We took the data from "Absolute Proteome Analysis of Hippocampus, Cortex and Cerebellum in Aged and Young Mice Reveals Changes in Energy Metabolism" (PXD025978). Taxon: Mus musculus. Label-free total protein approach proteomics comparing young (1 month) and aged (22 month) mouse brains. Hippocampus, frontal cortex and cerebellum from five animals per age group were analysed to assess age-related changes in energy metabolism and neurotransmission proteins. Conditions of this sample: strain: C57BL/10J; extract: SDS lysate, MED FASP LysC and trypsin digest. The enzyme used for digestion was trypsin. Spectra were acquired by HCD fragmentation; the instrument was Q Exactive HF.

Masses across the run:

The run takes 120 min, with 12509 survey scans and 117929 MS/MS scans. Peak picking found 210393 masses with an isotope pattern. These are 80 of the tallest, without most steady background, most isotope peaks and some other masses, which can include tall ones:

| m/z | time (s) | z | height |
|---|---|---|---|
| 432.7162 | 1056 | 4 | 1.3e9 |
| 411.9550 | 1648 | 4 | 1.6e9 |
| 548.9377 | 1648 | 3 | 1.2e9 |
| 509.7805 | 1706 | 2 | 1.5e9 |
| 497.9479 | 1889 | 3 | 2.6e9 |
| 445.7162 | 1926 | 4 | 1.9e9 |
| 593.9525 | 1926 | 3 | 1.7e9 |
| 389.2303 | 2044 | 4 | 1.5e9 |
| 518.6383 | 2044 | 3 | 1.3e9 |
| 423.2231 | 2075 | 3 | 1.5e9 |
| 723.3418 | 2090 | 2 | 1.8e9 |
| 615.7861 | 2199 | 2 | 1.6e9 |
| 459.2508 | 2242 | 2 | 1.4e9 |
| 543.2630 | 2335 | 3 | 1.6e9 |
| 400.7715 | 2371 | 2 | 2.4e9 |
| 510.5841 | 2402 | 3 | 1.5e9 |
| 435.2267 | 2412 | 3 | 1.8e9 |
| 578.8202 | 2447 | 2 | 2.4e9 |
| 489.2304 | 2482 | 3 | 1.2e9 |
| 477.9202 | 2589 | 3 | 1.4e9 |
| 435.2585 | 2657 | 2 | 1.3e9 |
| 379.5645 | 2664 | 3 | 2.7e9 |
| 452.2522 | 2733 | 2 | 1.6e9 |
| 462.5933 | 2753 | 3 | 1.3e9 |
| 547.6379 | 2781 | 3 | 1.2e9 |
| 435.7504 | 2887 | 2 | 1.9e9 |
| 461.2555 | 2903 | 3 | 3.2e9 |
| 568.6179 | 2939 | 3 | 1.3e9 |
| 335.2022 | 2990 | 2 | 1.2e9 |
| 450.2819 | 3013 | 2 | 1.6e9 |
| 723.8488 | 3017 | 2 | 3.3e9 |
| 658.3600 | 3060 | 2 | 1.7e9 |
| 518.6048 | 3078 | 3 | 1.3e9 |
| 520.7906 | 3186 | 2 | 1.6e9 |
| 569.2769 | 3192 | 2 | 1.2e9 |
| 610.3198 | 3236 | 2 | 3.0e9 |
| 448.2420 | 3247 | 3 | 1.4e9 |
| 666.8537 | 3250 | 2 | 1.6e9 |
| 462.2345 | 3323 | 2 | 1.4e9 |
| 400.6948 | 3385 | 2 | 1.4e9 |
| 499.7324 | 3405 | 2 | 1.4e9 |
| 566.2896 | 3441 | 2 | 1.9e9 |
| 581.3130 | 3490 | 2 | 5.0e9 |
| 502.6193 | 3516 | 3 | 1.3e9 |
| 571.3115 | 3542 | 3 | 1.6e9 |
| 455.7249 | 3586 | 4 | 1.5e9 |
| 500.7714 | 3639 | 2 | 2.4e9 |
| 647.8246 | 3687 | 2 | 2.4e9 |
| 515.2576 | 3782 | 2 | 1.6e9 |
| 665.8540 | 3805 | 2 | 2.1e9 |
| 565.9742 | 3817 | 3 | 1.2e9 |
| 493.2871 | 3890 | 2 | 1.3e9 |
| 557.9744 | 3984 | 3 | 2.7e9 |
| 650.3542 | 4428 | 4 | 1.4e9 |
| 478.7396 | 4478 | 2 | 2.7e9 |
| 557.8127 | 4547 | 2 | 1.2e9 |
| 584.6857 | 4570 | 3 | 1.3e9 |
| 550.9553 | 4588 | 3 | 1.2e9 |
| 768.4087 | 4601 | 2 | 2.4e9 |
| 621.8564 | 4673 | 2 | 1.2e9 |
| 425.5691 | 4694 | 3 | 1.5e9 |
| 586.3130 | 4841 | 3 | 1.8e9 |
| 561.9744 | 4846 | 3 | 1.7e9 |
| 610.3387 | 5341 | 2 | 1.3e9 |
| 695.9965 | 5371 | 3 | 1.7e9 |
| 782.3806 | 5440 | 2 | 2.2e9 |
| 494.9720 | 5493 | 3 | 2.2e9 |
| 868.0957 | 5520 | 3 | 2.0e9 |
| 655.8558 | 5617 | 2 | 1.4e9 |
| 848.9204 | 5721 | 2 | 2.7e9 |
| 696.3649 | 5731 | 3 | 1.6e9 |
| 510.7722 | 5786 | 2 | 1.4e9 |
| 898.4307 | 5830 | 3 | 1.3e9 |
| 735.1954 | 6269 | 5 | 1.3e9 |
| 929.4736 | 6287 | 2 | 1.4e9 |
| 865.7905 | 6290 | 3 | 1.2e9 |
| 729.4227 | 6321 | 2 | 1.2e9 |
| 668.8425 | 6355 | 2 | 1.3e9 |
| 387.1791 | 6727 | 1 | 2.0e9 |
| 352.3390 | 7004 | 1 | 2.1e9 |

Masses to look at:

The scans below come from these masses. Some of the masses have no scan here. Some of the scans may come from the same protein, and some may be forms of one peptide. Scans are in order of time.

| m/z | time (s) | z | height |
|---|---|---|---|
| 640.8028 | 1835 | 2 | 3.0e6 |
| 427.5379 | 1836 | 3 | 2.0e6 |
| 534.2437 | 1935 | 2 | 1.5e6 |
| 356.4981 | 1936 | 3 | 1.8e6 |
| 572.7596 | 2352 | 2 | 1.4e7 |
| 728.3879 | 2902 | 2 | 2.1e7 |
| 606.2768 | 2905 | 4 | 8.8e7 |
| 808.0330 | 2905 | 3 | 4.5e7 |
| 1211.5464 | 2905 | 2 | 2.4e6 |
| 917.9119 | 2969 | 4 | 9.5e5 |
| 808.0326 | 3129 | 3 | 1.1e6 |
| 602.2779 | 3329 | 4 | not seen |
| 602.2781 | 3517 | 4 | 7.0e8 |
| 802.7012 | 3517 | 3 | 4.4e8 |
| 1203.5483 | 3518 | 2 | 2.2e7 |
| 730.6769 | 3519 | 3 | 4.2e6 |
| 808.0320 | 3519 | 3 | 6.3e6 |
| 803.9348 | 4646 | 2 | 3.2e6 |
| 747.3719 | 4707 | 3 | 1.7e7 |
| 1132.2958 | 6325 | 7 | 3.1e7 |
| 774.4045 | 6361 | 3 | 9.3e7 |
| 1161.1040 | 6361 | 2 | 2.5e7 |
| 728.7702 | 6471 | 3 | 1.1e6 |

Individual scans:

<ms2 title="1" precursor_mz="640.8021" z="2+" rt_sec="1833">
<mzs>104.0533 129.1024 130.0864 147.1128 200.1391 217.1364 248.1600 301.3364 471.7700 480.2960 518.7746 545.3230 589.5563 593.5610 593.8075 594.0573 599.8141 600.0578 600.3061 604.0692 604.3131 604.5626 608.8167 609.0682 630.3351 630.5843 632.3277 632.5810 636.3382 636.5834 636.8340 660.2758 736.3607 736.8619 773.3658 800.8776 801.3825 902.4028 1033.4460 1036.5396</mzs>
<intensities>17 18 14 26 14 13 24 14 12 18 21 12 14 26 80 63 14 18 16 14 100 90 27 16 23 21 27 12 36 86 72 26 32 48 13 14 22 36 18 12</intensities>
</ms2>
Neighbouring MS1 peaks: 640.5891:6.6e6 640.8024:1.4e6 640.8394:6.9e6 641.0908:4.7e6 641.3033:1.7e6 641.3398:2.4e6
Peak identities: y(1) +K at 147.1128 | y(2) +T at 248.1600 | y(6) at 736.3607 | b(5) at 660.2758 | b(6) +I at 773.3658 | b(7) +E at 902.4028 | b(8) +M at 1033.4460 | y(1)-H2O at 129.1024 | y(1)-NH3 at 130.0864 | M immonium at 104.0533
Candidate: RMQEDIEMTK
Assignment confidence: 99%
From: Excitatory amino acid transporter 2 (Slc1a2, P43006)

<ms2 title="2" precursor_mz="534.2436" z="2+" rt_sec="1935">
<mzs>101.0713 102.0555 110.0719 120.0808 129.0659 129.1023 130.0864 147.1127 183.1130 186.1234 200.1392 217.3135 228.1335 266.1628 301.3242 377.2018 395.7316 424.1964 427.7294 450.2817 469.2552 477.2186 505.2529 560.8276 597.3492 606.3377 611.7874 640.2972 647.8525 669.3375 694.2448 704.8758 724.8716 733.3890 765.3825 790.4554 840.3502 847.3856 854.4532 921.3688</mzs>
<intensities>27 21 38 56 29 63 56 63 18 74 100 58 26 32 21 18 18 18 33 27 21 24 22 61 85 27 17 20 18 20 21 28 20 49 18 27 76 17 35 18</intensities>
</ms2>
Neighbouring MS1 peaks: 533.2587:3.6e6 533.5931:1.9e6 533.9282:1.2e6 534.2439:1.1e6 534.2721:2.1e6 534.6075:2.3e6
Peak identities: y(1) +K at 147.1127 | y(7) at 840.3502 | y(8)^2 +L at 477.2186 | b(2) +NL at 228.1335 | b(8) at 921.3688 | y(1)-H2O at 129.1023 | y(1)-NH3 at 130.0864 | a(2) at 200.1392
Candidate: NLGMRMCDK
Assignment confidence: 90%
From: Excitatory amino acid transporter 2 (Slc1a2, P43006)

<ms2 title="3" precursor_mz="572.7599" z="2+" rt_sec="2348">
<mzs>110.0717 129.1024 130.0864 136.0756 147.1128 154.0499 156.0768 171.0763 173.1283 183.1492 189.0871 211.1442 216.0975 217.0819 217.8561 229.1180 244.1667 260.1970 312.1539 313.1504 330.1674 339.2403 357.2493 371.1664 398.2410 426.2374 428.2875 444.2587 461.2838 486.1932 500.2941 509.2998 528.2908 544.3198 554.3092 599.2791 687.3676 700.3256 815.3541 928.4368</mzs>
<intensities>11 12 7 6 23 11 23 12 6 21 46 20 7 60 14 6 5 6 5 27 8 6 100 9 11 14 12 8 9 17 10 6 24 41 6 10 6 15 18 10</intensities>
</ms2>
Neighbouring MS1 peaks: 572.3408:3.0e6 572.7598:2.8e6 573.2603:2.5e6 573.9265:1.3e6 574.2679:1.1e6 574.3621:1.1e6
Peak identities: y(1) +H at 156.0768 | y(3) +SQ at 371.1664 | y(4) +D at 486.1932 | y(5) +I at 599.2791 | y(6) +T at 700.3256 | y(7) +D at 815.3541 | y(8) +L at 928.4368 | b(2) +SE at 217.0819 | b(3) +L at 330.1674 | b(3)-H2O at 312.1539 | a(2) at 189.0871 | H immonium at 110.0717
Candidate: SELDTIDSQH
Assignment confidence: 99%
From: Excitatory amino acid transporter 2 (Slc1a2, P43006)

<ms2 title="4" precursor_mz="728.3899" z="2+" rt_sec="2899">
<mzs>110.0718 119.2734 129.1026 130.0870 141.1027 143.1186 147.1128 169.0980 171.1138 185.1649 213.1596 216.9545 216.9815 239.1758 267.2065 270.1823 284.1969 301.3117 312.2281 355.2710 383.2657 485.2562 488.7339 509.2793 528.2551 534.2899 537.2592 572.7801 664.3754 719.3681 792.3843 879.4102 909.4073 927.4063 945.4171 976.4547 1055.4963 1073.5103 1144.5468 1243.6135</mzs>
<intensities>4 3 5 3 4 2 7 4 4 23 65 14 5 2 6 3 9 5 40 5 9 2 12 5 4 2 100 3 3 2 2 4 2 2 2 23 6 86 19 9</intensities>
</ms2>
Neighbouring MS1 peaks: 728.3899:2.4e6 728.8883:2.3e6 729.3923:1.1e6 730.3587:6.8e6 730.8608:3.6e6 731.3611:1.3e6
Peak identities: y(1) +K at 147.1128 | y(5) at 534.2899 | y(8) +SEE at 879.4102 | y(9) +P at 976.4547 | y(9)^2 at 488.7339 | y(10) +P at 1073.5103 | y(10)^2 at 537.2592 | y(11) +A at 1144.5468 | y(11)^2 at 572.7801 | y(12) +V at 1243.6135 | b(2) +VL at 213.1596 | b(3) +V at 312.2281 | b(4) +A at 383.2657 | y(1)-H2O at 129.1026 | y(1)-NH3 at 130.0870 | y(10)-H2O at 1055.4963 | y(10)-H2O^2 at 528.2551 | a(2) at 185.1649 | a(4) at 355.2710 | internal-AP-CO at 141.1027 | internal-VA-CO at 143.1186 | internal-AP at 169.0980 | internal-VA at 171.1138 | internal-LVA at 284.1969
Candidate: VLVAPPSEEANTTK
Assignment confidence: 99%
From: Excitatory amino acid transporter 2 (Slc1a2, P43006)

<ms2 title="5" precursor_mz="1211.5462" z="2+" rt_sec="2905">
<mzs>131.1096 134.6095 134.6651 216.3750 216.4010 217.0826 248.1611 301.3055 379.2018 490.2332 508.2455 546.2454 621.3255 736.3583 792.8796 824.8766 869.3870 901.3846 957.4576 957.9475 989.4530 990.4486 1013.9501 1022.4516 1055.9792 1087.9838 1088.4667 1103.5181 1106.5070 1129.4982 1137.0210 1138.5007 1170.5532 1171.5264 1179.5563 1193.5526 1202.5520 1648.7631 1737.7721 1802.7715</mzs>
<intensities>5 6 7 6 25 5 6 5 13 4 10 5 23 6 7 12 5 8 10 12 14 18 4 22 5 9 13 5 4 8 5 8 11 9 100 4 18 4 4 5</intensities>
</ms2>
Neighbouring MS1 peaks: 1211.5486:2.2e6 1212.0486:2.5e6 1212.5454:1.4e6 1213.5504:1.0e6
Peak identities: y(2) +TK at 248.1611 | y(3) +M at 379.2018 | y(4) +E at 508.2455 | y(5) +I at 621.3255 | y(6) +D at 736.3583 | y(13) at 1648.7631 | y(13)^2 at 824.8766 | y(18)^2 at 1103.5181 | b(2) +SE at 217.0826 | b(5) +LDT at 546.2454 | b(9) at 989.4530 | b(15)^2 at 901.3846 | b(16)^2 +I at 957.9475 | b(17)^2 +E at 1022.4516 | b(18)^2 +M at 1087.9838 | b(19)^2 +T at 1138.5007 | y(4)-H2O at 490.2332 | y(13)-CH4SO^2 at 792.8796 | b(15)-CH4SO at 1737.7721 | b(17)-NH3^2 at 1013.9501 | b(19)-H2O^2 at 1129.4982 | precursor-CH4SO^2 at 1179.5563 | precursor-H2O^2 at 1202.5520
Candidate: SELDTIDSQHRM(+15.99)QEDIEMTK
Assignment confidence: 99%
From: Excitatory amino acid transporter 2 (Slc1a2, P43006)

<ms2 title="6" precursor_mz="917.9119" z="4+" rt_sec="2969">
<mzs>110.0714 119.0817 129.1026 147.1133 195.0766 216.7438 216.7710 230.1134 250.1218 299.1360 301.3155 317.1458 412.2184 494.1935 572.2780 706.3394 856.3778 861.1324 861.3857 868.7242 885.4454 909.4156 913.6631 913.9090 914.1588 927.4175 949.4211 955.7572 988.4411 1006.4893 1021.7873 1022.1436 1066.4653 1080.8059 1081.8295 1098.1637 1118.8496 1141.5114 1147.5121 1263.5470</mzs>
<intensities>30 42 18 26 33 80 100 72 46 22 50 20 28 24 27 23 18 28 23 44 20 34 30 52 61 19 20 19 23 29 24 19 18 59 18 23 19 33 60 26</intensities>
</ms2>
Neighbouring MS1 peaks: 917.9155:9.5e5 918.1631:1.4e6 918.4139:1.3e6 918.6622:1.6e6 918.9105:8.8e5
Peak identities: y(1) +K at 147.1133 | y(2) +C at 250.1218 | y(4) +DE at 494.1935 | y(6) +VI at 706.3394 | y(9) +NSV at 1006.4893 | y(10)^2 +H at 572.2780 | y(25)^3 at 949.4211 | b(2) +TQ at 230.1134 | b(3) +S at 317.1458 | b(9) at 1066.4653 | b(22)^2 at 1263.5470 | b(26)^3 at 988.4411 | y(1)-H2O at 129.1026 | b(3)-H2O at 299.1360 | b(4)-H2O at 412.2184 | precursor-NH3^4 at 913.6631 | H immonium at 110.0714 | precursor-NH3^4 M+1 at 913.9090 | precursor-NH3^4 M+2 at 914.1588
Candidate: TQSIYDDKN(+0.98)HRESNSNQCVYAAHNSVVIDECK
Assignment confidence: 35%
Could also be: TQSIYDDKNHRESNSN(+0.98)QCVYAAHNSVVIDECK (prob. 25%); TQSIYDDKNHRESN(+0.98)SNQCVYAAHNSVVIDECK (prob. 20%); none of these (prob. 20%)
From: Excitatory amino acid transporter 2 (Slc1a2, P43006), if the peptide is right

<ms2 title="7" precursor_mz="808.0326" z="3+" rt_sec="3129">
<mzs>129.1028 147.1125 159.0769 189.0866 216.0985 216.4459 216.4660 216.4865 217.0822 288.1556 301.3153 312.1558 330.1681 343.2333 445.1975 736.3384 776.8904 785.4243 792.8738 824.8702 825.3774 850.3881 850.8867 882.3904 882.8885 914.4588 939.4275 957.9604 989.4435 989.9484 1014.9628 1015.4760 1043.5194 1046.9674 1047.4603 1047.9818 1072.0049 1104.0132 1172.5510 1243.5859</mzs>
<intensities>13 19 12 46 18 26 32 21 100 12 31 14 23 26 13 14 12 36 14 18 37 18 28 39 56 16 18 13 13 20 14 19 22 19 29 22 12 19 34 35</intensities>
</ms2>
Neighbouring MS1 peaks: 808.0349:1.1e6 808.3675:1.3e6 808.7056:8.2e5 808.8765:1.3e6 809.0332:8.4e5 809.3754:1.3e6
Peak identities: y(1) +K at 147.1125 | y(13)^2 at 824.8702 | y(14)^2 +D at 882.3904 | y(17)^2 +DTI at 1046.9674 | b(2) +SE at 217.0822 | b(3) +L at 330.1681 | b(4) +D at 445.1975 | b(9) at 989.4435 | y(1)-H2O at 129.1028 | y(13)-CH4SO^2 at 792.8738 | y(14)-CH4SO^2 at 850.3881 | y(17)-CH4SO^2 at 1014.9628 | b(3)-H2O at 312.1558 | a(2) at 189.0866 | y(14)-CH4SO^2 M+1 at 850.8867 | y(14)^2 M+1 at 882.8885 | y(17)^2 M+1 at 1047.4603
Candidate: SELDTIDSQHRMQEDIEM(+15.99)TK
Assignment confidence: 45%
Could also be: SELDTIDSQHRM(+15.99)QEDIEMTK (prob. 45%)
From: Excitatory amino acid transporter 2 (Slc1a2, P43006)

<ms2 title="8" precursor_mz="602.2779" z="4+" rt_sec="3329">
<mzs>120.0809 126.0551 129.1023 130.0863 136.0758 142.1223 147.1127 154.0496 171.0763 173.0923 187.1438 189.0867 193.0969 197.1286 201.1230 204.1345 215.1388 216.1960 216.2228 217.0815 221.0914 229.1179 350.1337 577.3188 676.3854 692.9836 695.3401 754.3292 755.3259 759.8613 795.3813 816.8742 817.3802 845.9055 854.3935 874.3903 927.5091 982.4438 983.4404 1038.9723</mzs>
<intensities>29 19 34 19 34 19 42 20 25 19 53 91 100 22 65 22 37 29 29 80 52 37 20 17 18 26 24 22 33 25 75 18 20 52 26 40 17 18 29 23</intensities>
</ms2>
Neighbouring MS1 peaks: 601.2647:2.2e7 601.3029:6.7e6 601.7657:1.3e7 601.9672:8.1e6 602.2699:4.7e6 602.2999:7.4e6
Peak identities: y(1) +K at 147.1127 | y(13)^2 at 816.8742 | y(14)^2 +D at 874.3903 | y(17)^2 +DTI at 1038.9723 | y(17)^3 at 692.9836 | b(2) +SE at 217.0815 | y(1)-H2O at 129.1023 | y(1)-NH3 at 130.0863 | a(2) at 189.0867 | y(13)^2 M+1 at 817.3802
Candidate: SELDTIDSQHRMQEDIEMTK
Assignment confidence: 90%
From: Excitatory amino acid transporter 2 (Slc1a2, P43006)

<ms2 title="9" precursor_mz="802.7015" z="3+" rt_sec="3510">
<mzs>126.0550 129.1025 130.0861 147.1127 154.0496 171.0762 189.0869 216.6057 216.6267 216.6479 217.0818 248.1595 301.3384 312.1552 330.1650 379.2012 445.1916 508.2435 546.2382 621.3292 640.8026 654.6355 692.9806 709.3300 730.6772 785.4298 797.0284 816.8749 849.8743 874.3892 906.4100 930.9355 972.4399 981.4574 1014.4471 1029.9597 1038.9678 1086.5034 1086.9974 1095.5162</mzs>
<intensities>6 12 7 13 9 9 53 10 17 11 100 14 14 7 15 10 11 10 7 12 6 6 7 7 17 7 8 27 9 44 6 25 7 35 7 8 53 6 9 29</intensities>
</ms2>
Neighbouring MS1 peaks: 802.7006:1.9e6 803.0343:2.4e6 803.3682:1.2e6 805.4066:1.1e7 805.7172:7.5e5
Same neutral mass as scan 8, in a different charge state, but 3 min later. Recurring here: scan 8's b(2), y(1), y(13)^2, y(14)^2, y(17)^2 and y(17)^3.
Peak identities: y(1) +K at 147.1127 | y(2) +T at 248.1595 | y(3) +M at 379.2012 | y(4) +E at 508.2435 | y(5) +I at 621.3292 | y(10)^2 at 640.8026 | y(11)^2 +H at 709.3300 | y(13)^2 +SQ at 816.8749 | y(14)^2 +D at 874.3892 | y(15)^2 +I at 930.9355 | y(16)^2 +T at 981.4574 | y(17)^2 +D at 1038.9678 | y(17)^3 at 692.9806 | y(18)^2 +L at 1095.5162 | y(18)^3 at 730.6772 | b(2) +SE at 217.0818 | b(3) +L at 330.1650 | b(4) +D at 445.1916 | b(5) +T at 546.2382 | b(17)^2 at 1014.4471 | y(1)-H2O at 129.1025 | y(1)-NH3 at 130.0861 | y(16)-H2O^2 at 972.4399 | y(17)-H2O^2 at 1029.9597 | y(18)-H2O^2 at 1086.5034 | y(18)-NH3^2 at 1086.9974 | b(3)-H2O at 312.1552 | a(2) at 189.0869 | precursor-NH3^3 at 797.0284
Candidate: SELDTIDSQHRMQEDIEMTK
Assignment confidence: 99%
From: Excitatory amino acid transporter 2 (Slc1a2, P43006)

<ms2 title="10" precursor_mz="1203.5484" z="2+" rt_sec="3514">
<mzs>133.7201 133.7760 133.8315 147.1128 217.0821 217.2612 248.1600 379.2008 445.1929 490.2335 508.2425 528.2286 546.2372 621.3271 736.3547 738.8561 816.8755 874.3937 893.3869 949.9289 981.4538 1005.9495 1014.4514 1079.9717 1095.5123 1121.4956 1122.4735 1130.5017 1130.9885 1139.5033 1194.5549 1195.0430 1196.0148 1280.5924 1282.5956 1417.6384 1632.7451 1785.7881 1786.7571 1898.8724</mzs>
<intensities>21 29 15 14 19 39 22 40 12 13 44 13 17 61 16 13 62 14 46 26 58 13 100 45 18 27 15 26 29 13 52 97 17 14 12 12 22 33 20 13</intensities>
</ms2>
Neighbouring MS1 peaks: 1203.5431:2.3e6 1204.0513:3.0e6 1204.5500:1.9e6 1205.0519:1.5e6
The same neutral mass as scan 8, in a different charge state, but 3 min later. Shared peaks include scan 8's b(2), y(1), y(13)^2 and y(14)^2.
Peak identities: y(1) +K at 147.1128 | y(2) +T at 248.1600 | y(3) +M at 379.2008 | y(4) +E at 508.2425 | y(5) +I at 621.3271 | y(6) +D at 736.3547 | y(10) at 1280.5924 | y(13) +SQH at 1632.7451 | y(13)^2 at 816.8755 | y(14)^2 +D at 874.3937 | y(16)^2 +TI at 981.4538 | y(18)^2 +LD at 1095.5123 | b(2) +SE at 217.0821 | b(4) +LD at 445.1929 | b(5) +T at 546.2372 | b(11) at 1282.5956 | b(15)^2 at 893.3869 | b(16)^2 +I at 949.9289 | b(17)^2 +E at 1014.4514 | b(18)^2 +M at 1079.9717 | b(19)^2 +T at 1130.5017 | y(4)-H2O at 490.2335 | b(5)-H2O at 528.2286 | b(19)-H2O^2 at 1121.4956 | precursor-NH3^2 at 1195.0430
Candidate: SELDTIDSQHRMQEDIEMTK
Assignment confidence: 99%
From: Excitatory amino acid transporter 2 (Slc1a2, P43006)

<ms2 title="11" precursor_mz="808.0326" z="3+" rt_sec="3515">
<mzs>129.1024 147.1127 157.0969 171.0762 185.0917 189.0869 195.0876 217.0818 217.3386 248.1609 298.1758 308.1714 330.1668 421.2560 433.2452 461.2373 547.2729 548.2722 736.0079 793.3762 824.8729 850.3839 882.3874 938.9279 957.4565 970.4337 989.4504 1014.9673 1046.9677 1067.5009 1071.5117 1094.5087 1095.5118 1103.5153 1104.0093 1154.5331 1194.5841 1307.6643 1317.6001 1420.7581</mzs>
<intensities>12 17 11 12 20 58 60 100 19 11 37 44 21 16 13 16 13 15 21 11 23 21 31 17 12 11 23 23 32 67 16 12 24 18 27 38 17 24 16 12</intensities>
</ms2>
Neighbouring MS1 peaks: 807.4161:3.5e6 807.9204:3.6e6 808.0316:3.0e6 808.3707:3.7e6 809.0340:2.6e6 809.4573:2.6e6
The same neutral mass as scan 5, in a different charge state, but 10 min later. The peaks in common include that scan's b(2), b(9), y(2), y(13)^2 and y(18)^2.
Peak identities: y(1) +K at 147.1127 | y(2) +T at 248.1609 | y(13)^2 at 824.8729 | y(14)^2 +D at 882.3874 | y(15)^2 +I at 938.9279 | y(17)^2 +DT at 1046.9677 | y(18)^2 +L at 1103.5153 | y(18)^3 at 736.0079 | b(2) +SE at 217.0818 | b(3) +L at 330.1668 | b(9) at 989.4504 | y(1)-H2O at 129.1024 | y(14)-CH4SO^2 at 850.3839 | y(17)-CH4SO^2 at 1014.9673 | y(18)-CH4SO^2 at 1071.5117 | y(18)-H2O^2 at 1094.5087 | a(2) at 189.0869 | y(18)^2 M+1 at 1104.0093
Candidate: SELDTIDSQHRM(+15.99)QEDIEMTK
Assignment confidence: 50%
Could also be: SELDTIDSQHRMQEDIEM(+15.99)TK (prob. 40%)
From: Excitatory amino acid transporter 2 (Slc1a2, P43006)

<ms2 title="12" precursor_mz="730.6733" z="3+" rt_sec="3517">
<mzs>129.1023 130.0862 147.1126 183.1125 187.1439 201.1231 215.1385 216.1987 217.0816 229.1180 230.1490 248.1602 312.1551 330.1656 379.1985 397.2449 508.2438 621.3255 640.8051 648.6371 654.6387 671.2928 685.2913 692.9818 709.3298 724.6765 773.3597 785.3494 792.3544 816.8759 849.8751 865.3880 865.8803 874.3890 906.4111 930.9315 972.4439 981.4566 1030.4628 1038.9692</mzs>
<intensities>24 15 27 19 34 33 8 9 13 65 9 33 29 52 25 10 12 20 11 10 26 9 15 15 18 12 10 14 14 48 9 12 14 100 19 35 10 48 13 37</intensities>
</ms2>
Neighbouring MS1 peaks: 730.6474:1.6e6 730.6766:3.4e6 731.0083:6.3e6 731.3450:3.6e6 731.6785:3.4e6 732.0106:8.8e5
Relative to scan 10, the neutral mass is about 216.08 Da lighter. The two peak together, so the shorter may have broken off the longer in the ion source. Recurring here: that scan's y(1), y(2), y(3), y(4), y(5), y(13)^2, y(14)^2 and y(16)^2. Moved by the same mass, divided by the ion's charge: scan 10's b(15)^2 to 785.3494 (b(13)^2 here), b(17)^2 to 906.4111 (b(15)^2 here).
Peak identities: y(1) +K at 147.1126 | y(2) +T at 248.1602 | y(3) +M at 379.1985 | y(4) +E at 508.2438 | y(5) +I at 621.3255 | y(7) +ED at 865.3880 | y(10)^2 +RMQ at 640.8051 | y(11)^2 +H at 709.3298 | y(13)^2 +SQ at 816.8759 | y(14)^2 +D at 874.3890 | y(15)^2 +I at 930.9315 | y(16)^2 +T at 981.4566 | y(16)^3 at 654.6387 | y(17)^2 +D at 1038.9692 | y(17)^3 at 692.9818 | b(2) +LD at 229.1180 | b(3) +T at 330.1656 | b(7) at 773.3597 | b(13)^2 at 785.3494 | b(15)^2 +IE at 906.4111 | y(1)-H2O at 129.1023 | y(1)-NH3 at 130.0862 | y(2)-H2O at 230.1490 | y(14)-NH3^2 at 865.8803 | y(16)-H2O^2 at 972.4439 | y(17)-NH3^2 at 1030.4628 | b(3)-H2O at 312.1551 | a(2) at 201.1231 | precursor-H2O^3 at 724.6765 | internal-TI-CO at 187.1439 | internal-TI at 215.1385 | internal-DT at 217.0816
Candidate: LDTIDSQHRMQEDIEMTK
Assignment confidence: 99%
From: Excitatory amino acid transporter 2 (Slc1a2, P43006)

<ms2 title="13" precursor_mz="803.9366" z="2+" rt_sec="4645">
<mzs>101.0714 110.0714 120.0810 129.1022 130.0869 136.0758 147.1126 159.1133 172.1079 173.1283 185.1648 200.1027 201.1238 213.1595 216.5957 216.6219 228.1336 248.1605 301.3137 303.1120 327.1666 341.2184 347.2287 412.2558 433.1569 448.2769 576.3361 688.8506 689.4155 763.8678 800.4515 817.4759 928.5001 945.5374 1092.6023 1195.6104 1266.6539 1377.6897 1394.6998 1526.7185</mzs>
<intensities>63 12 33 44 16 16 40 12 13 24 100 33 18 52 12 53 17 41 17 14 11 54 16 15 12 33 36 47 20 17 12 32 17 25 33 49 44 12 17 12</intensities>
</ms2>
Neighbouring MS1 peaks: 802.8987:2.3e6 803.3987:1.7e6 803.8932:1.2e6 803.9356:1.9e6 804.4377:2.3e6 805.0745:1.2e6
Peak identities: y(1) +K at 147.1126 | y(2) +T at 248.1605 | y(3) +V at 347.2287 | y(4) +T at 448.2769 | y(5) +Q at 576.3361 | y(6) +I at 689.4155 | y(7) +Q at 817.4759 | y(8) +Q at 945.5374 | y(9) +F at 1092.6023 | y(10) +C at 1195.6104 | y(11) +A at 1266.6539 | y(12) +Q at 1394.6998 | b(2) +LV at 213.1595 | b(3) +Q at 341.2184 | b(4) +A at 412.2558 | y(1)-H2O at 129.1022 | y(1)-NH3 at 130.0869 | y(7)-NH3 at 800.4515 | y(8)-NH3 at 928.5001 | y(12)-NH3 at 1377.6897 | y(12)-H2O^2 at 688.8506 | a(2) at 185.1648 | internal-QA-CO at 172.1079 | internal-TV-CO at 173.1283 | internal-QA at 200.1027 | internal-TV at 201.1238 | internal-VQ at 228.1336 | internal-QAC at 303.1120 | Q immonium at 101.0714 | F immonium at 120.0810
Candidate: LVQACFQQIQTVTK
Assignment confidence: 99%
From: Excitatory amino acid transporter 2 (Slc1a2, P43006)

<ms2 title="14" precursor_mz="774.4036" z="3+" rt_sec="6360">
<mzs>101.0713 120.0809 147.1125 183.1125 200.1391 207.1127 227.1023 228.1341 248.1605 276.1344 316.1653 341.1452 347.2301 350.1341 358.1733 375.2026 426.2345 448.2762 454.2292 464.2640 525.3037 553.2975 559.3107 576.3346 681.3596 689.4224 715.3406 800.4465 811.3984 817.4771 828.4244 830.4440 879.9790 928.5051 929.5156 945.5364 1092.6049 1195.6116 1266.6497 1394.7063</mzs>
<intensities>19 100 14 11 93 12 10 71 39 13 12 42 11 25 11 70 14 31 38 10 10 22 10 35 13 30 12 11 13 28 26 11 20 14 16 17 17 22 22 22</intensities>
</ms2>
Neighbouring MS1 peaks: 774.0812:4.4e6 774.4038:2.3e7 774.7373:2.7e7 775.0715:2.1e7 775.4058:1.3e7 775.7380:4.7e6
Against scan 13, the neutral mass is about 714.33 Da heavier. Shared peaks include scan 13's y(5), y(6), y(7), y(8), y(9), y(10), y(11) and y(12).
Peak identities: y(1) +K at 147.1125 | y(2) +T at 248.1605 | y(3) +V at 347.2301 | y(4) +T at 448.2762 | y(5) +Q at 576.3346 | y(6) +I at 689.4224 | y(7) +Q at 817.4771 | y(8) +Q at 945.5364 | y(9) +F at 1092.6049 | y(10) +C at 1195.6116 | y(11) +A at 1266.6497 | y(12) +Q at 1394.7063 | b(2) +NL at 228.1341 | b(3) +F at 375.2026 | b(6) +PEN at 715.3406 | b(7) +L at 828.4244 | y(5)-NH3 at 559.3107 | y(7)-NH3 at 800.4465 | y(8)-NH3 at 928.5051 | y(8)-H2O^2 at 464.2640 | b(3)-NH3 at 358.1733 | b(7)-NH3 at 811.3984 | a(2) at 200.1391 | internal-PE at 227.1023 | internal-FQ at 276.1344 | internal-PEN at 341.1452 | internal-PENL at 454.2292 | internal-PENLV at 553.2975 | internal-PENLVQ at 681.3596 | Q immonium at 101.0713 | F immonium at 120.0809 | y(8)-NH3 M+1 at 929.5156
Candidate: NLFPENLVQACFQQIQTVTK
Assignment confidence: 99%
From: Excitatory amino acid transporter 2 (Slc1a2, P43006)

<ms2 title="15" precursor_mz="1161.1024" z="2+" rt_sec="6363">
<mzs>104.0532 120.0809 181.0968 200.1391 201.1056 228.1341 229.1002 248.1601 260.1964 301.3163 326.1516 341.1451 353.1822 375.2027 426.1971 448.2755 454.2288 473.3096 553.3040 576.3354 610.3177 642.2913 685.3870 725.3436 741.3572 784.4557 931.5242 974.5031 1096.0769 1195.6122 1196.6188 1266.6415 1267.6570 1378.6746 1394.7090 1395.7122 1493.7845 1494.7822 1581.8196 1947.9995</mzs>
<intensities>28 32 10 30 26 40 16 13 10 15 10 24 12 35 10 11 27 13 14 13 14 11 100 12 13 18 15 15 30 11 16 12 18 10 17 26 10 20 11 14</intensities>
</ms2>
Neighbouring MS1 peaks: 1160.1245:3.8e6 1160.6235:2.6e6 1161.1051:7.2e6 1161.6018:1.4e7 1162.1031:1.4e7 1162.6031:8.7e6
The same neutral mass as scan 14, at another charge and at about the same time. Recurring here: that scan's b(2), b(3), y(2), y(4), y(5), y(10), y(11) and y(12).
Peak identities: y(2) +TK at 248.1601 | y(4) +TV at 448.2755 | y(5) +Q at 576.3354 | y(10) at 1195.6122 | y(11) +A at 1266.6415 | y(12) +Q at 1394.7090 | y(13) +V at 1493.7845 | b(2) +NL at 228.1341 | b(3) +F at 375.2027 | a(2) at 200.1391 | internal-PEN at 341.1451 | internal-PENL at 454.2288 | F immonium at 120.0809 | y(12) M+1 at 1395.7122
Candidate: NLFPENLVQACFQQIQTVTK
Assignment confidence: 90%
From: Excitatory amino acid transporter 2 (Slc1a2, P43006)

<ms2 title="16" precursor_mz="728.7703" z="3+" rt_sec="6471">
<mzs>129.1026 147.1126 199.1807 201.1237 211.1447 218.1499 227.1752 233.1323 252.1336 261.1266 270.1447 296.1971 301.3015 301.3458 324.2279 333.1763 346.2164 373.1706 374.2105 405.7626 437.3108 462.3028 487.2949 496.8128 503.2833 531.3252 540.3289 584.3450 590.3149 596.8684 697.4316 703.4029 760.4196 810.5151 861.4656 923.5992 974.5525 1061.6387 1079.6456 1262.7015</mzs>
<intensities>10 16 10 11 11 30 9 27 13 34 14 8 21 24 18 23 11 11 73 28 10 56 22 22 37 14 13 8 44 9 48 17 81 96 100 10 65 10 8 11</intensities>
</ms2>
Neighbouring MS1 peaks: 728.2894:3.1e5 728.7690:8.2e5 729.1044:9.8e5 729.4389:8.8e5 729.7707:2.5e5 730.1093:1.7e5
Peak identities: y(1) +K at 147.1126 | y(2) +A at 218.1499 | y(3) +D at 333.1763 | y(5) +GL at 503.2833 | y(6) +S at 590.3149 | y(7) +L at 703.4029 | y(8) +G at 760.4196 | y(9) +T at 861.4656 | y(10) +I at 974.5525 | b(2) +M(+15.99)L at 261.1266 | b(3) +I at 374.2105 | b(4) +L at 487.2949 | b(5) +P at 584.3450 | b(6) +L at 697.4316 | b(7) +I at 810.5151 | b(8) +I at 923.5992 | y(1)-H2O at 129.1026 | y(2)-NH3 at 201.1237 | b(10)-H2O at 1079.6456 | a(2) at 233.1323 | a(3) at 346.2164 | internal-LI-CO at 199.1807 | internal-LP at 211.1447 | internal-LI at 227.1752 | internal-ILP at 324.2279 | internal-SGLD at 373.1706 | internal-LILP at 437.3108
Candidate: M(+15.99)LILPLIISSLITGLSGLDAK
Assignment confidence: 99%
From: Excitatory amino acid transporter 2 (Slc1a2, P43006)

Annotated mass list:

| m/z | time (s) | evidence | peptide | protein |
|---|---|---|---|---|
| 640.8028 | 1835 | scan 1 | RMQEDIEMTK | Slc1a2 |
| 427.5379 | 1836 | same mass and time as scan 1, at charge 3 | RMQEDIEMTK | Slc1a2 |
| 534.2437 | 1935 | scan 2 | NLGMRMCDK | Slc1a2 |
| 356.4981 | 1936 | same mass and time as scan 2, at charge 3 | NLGMRMCDK | Slc1a2 |
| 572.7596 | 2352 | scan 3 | SELDTIDSQH | Slc1a2 |
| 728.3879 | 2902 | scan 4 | VLVAPPSEEANTTK | Slc1a2 |
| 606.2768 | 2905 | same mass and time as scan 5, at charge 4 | SELDTIDSQHRM(+15.99)QEDIEMTK | Slc1a2 |
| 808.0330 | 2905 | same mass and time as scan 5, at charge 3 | SELDTIDSQHRM(+15.99)QEDIEMTK | Slc1a2 |
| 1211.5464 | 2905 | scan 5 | SELDTIDSQHRM(+15.99)QEDIEMTK | Slc1a2 |
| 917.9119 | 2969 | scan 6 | TQSIYDDKN(+0.98)HRESNSNQCVYAAHNSVVIDECK (only a guess) | Slc1a2, if the peptide is right |
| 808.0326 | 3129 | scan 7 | SELDTIDSQHRMQEDIEM(+15.99)TK (site uncertain) | Slc1a2 |
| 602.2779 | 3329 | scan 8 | SELDTIDSQHRMQEDIEMTK | Slc1a2 |
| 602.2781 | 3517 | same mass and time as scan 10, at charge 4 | SELDTIDSQHRMQEDIEMTK | Slc1a2 |
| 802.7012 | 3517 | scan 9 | SELDTIDSQHRMQEDIEMTK | Slc1a2 |
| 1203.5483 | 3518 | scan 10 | SELDTIDSQHRMQEDIEMTK | Slc1a2 |
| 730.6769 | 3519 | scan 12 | LDTIDSQHRMQEDIEMTK | Slc1a2 |
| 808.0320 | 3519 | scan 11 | SELDTIDSQHRM(+15.99)QEDIEMTK (site uncertain) | Slc1a2 |
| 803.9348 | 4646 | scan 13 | LVQACFQQIQTVTK | Slc1a2 |
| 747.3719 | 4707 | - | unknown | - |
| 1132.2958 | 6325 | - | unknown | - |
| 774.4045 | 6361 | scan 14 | NLFPENLVQACFQQIQTVTK | Slc1a2 |
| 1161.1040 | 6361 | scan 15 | NLFPENLVQACFQQIQTVTK | Slc1a2 |
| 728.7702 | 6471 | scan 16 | M(+15.99)LILPLIISSLITGLSGLDAK | Slc1a2 |

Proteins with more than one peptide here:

- Scans 1, 2, 3, 4, 5, 7, 8, 9, 10, 11, 12, 13, 14, 15 and 16: 9 peptides of Excitatory amino acid transporter 2 (Slc1a2, P43006). These scans cover residues 32-40, 91-111, 174-193, 195-208 and 498-517 of its 572 residues. Scan 6 may belong here too.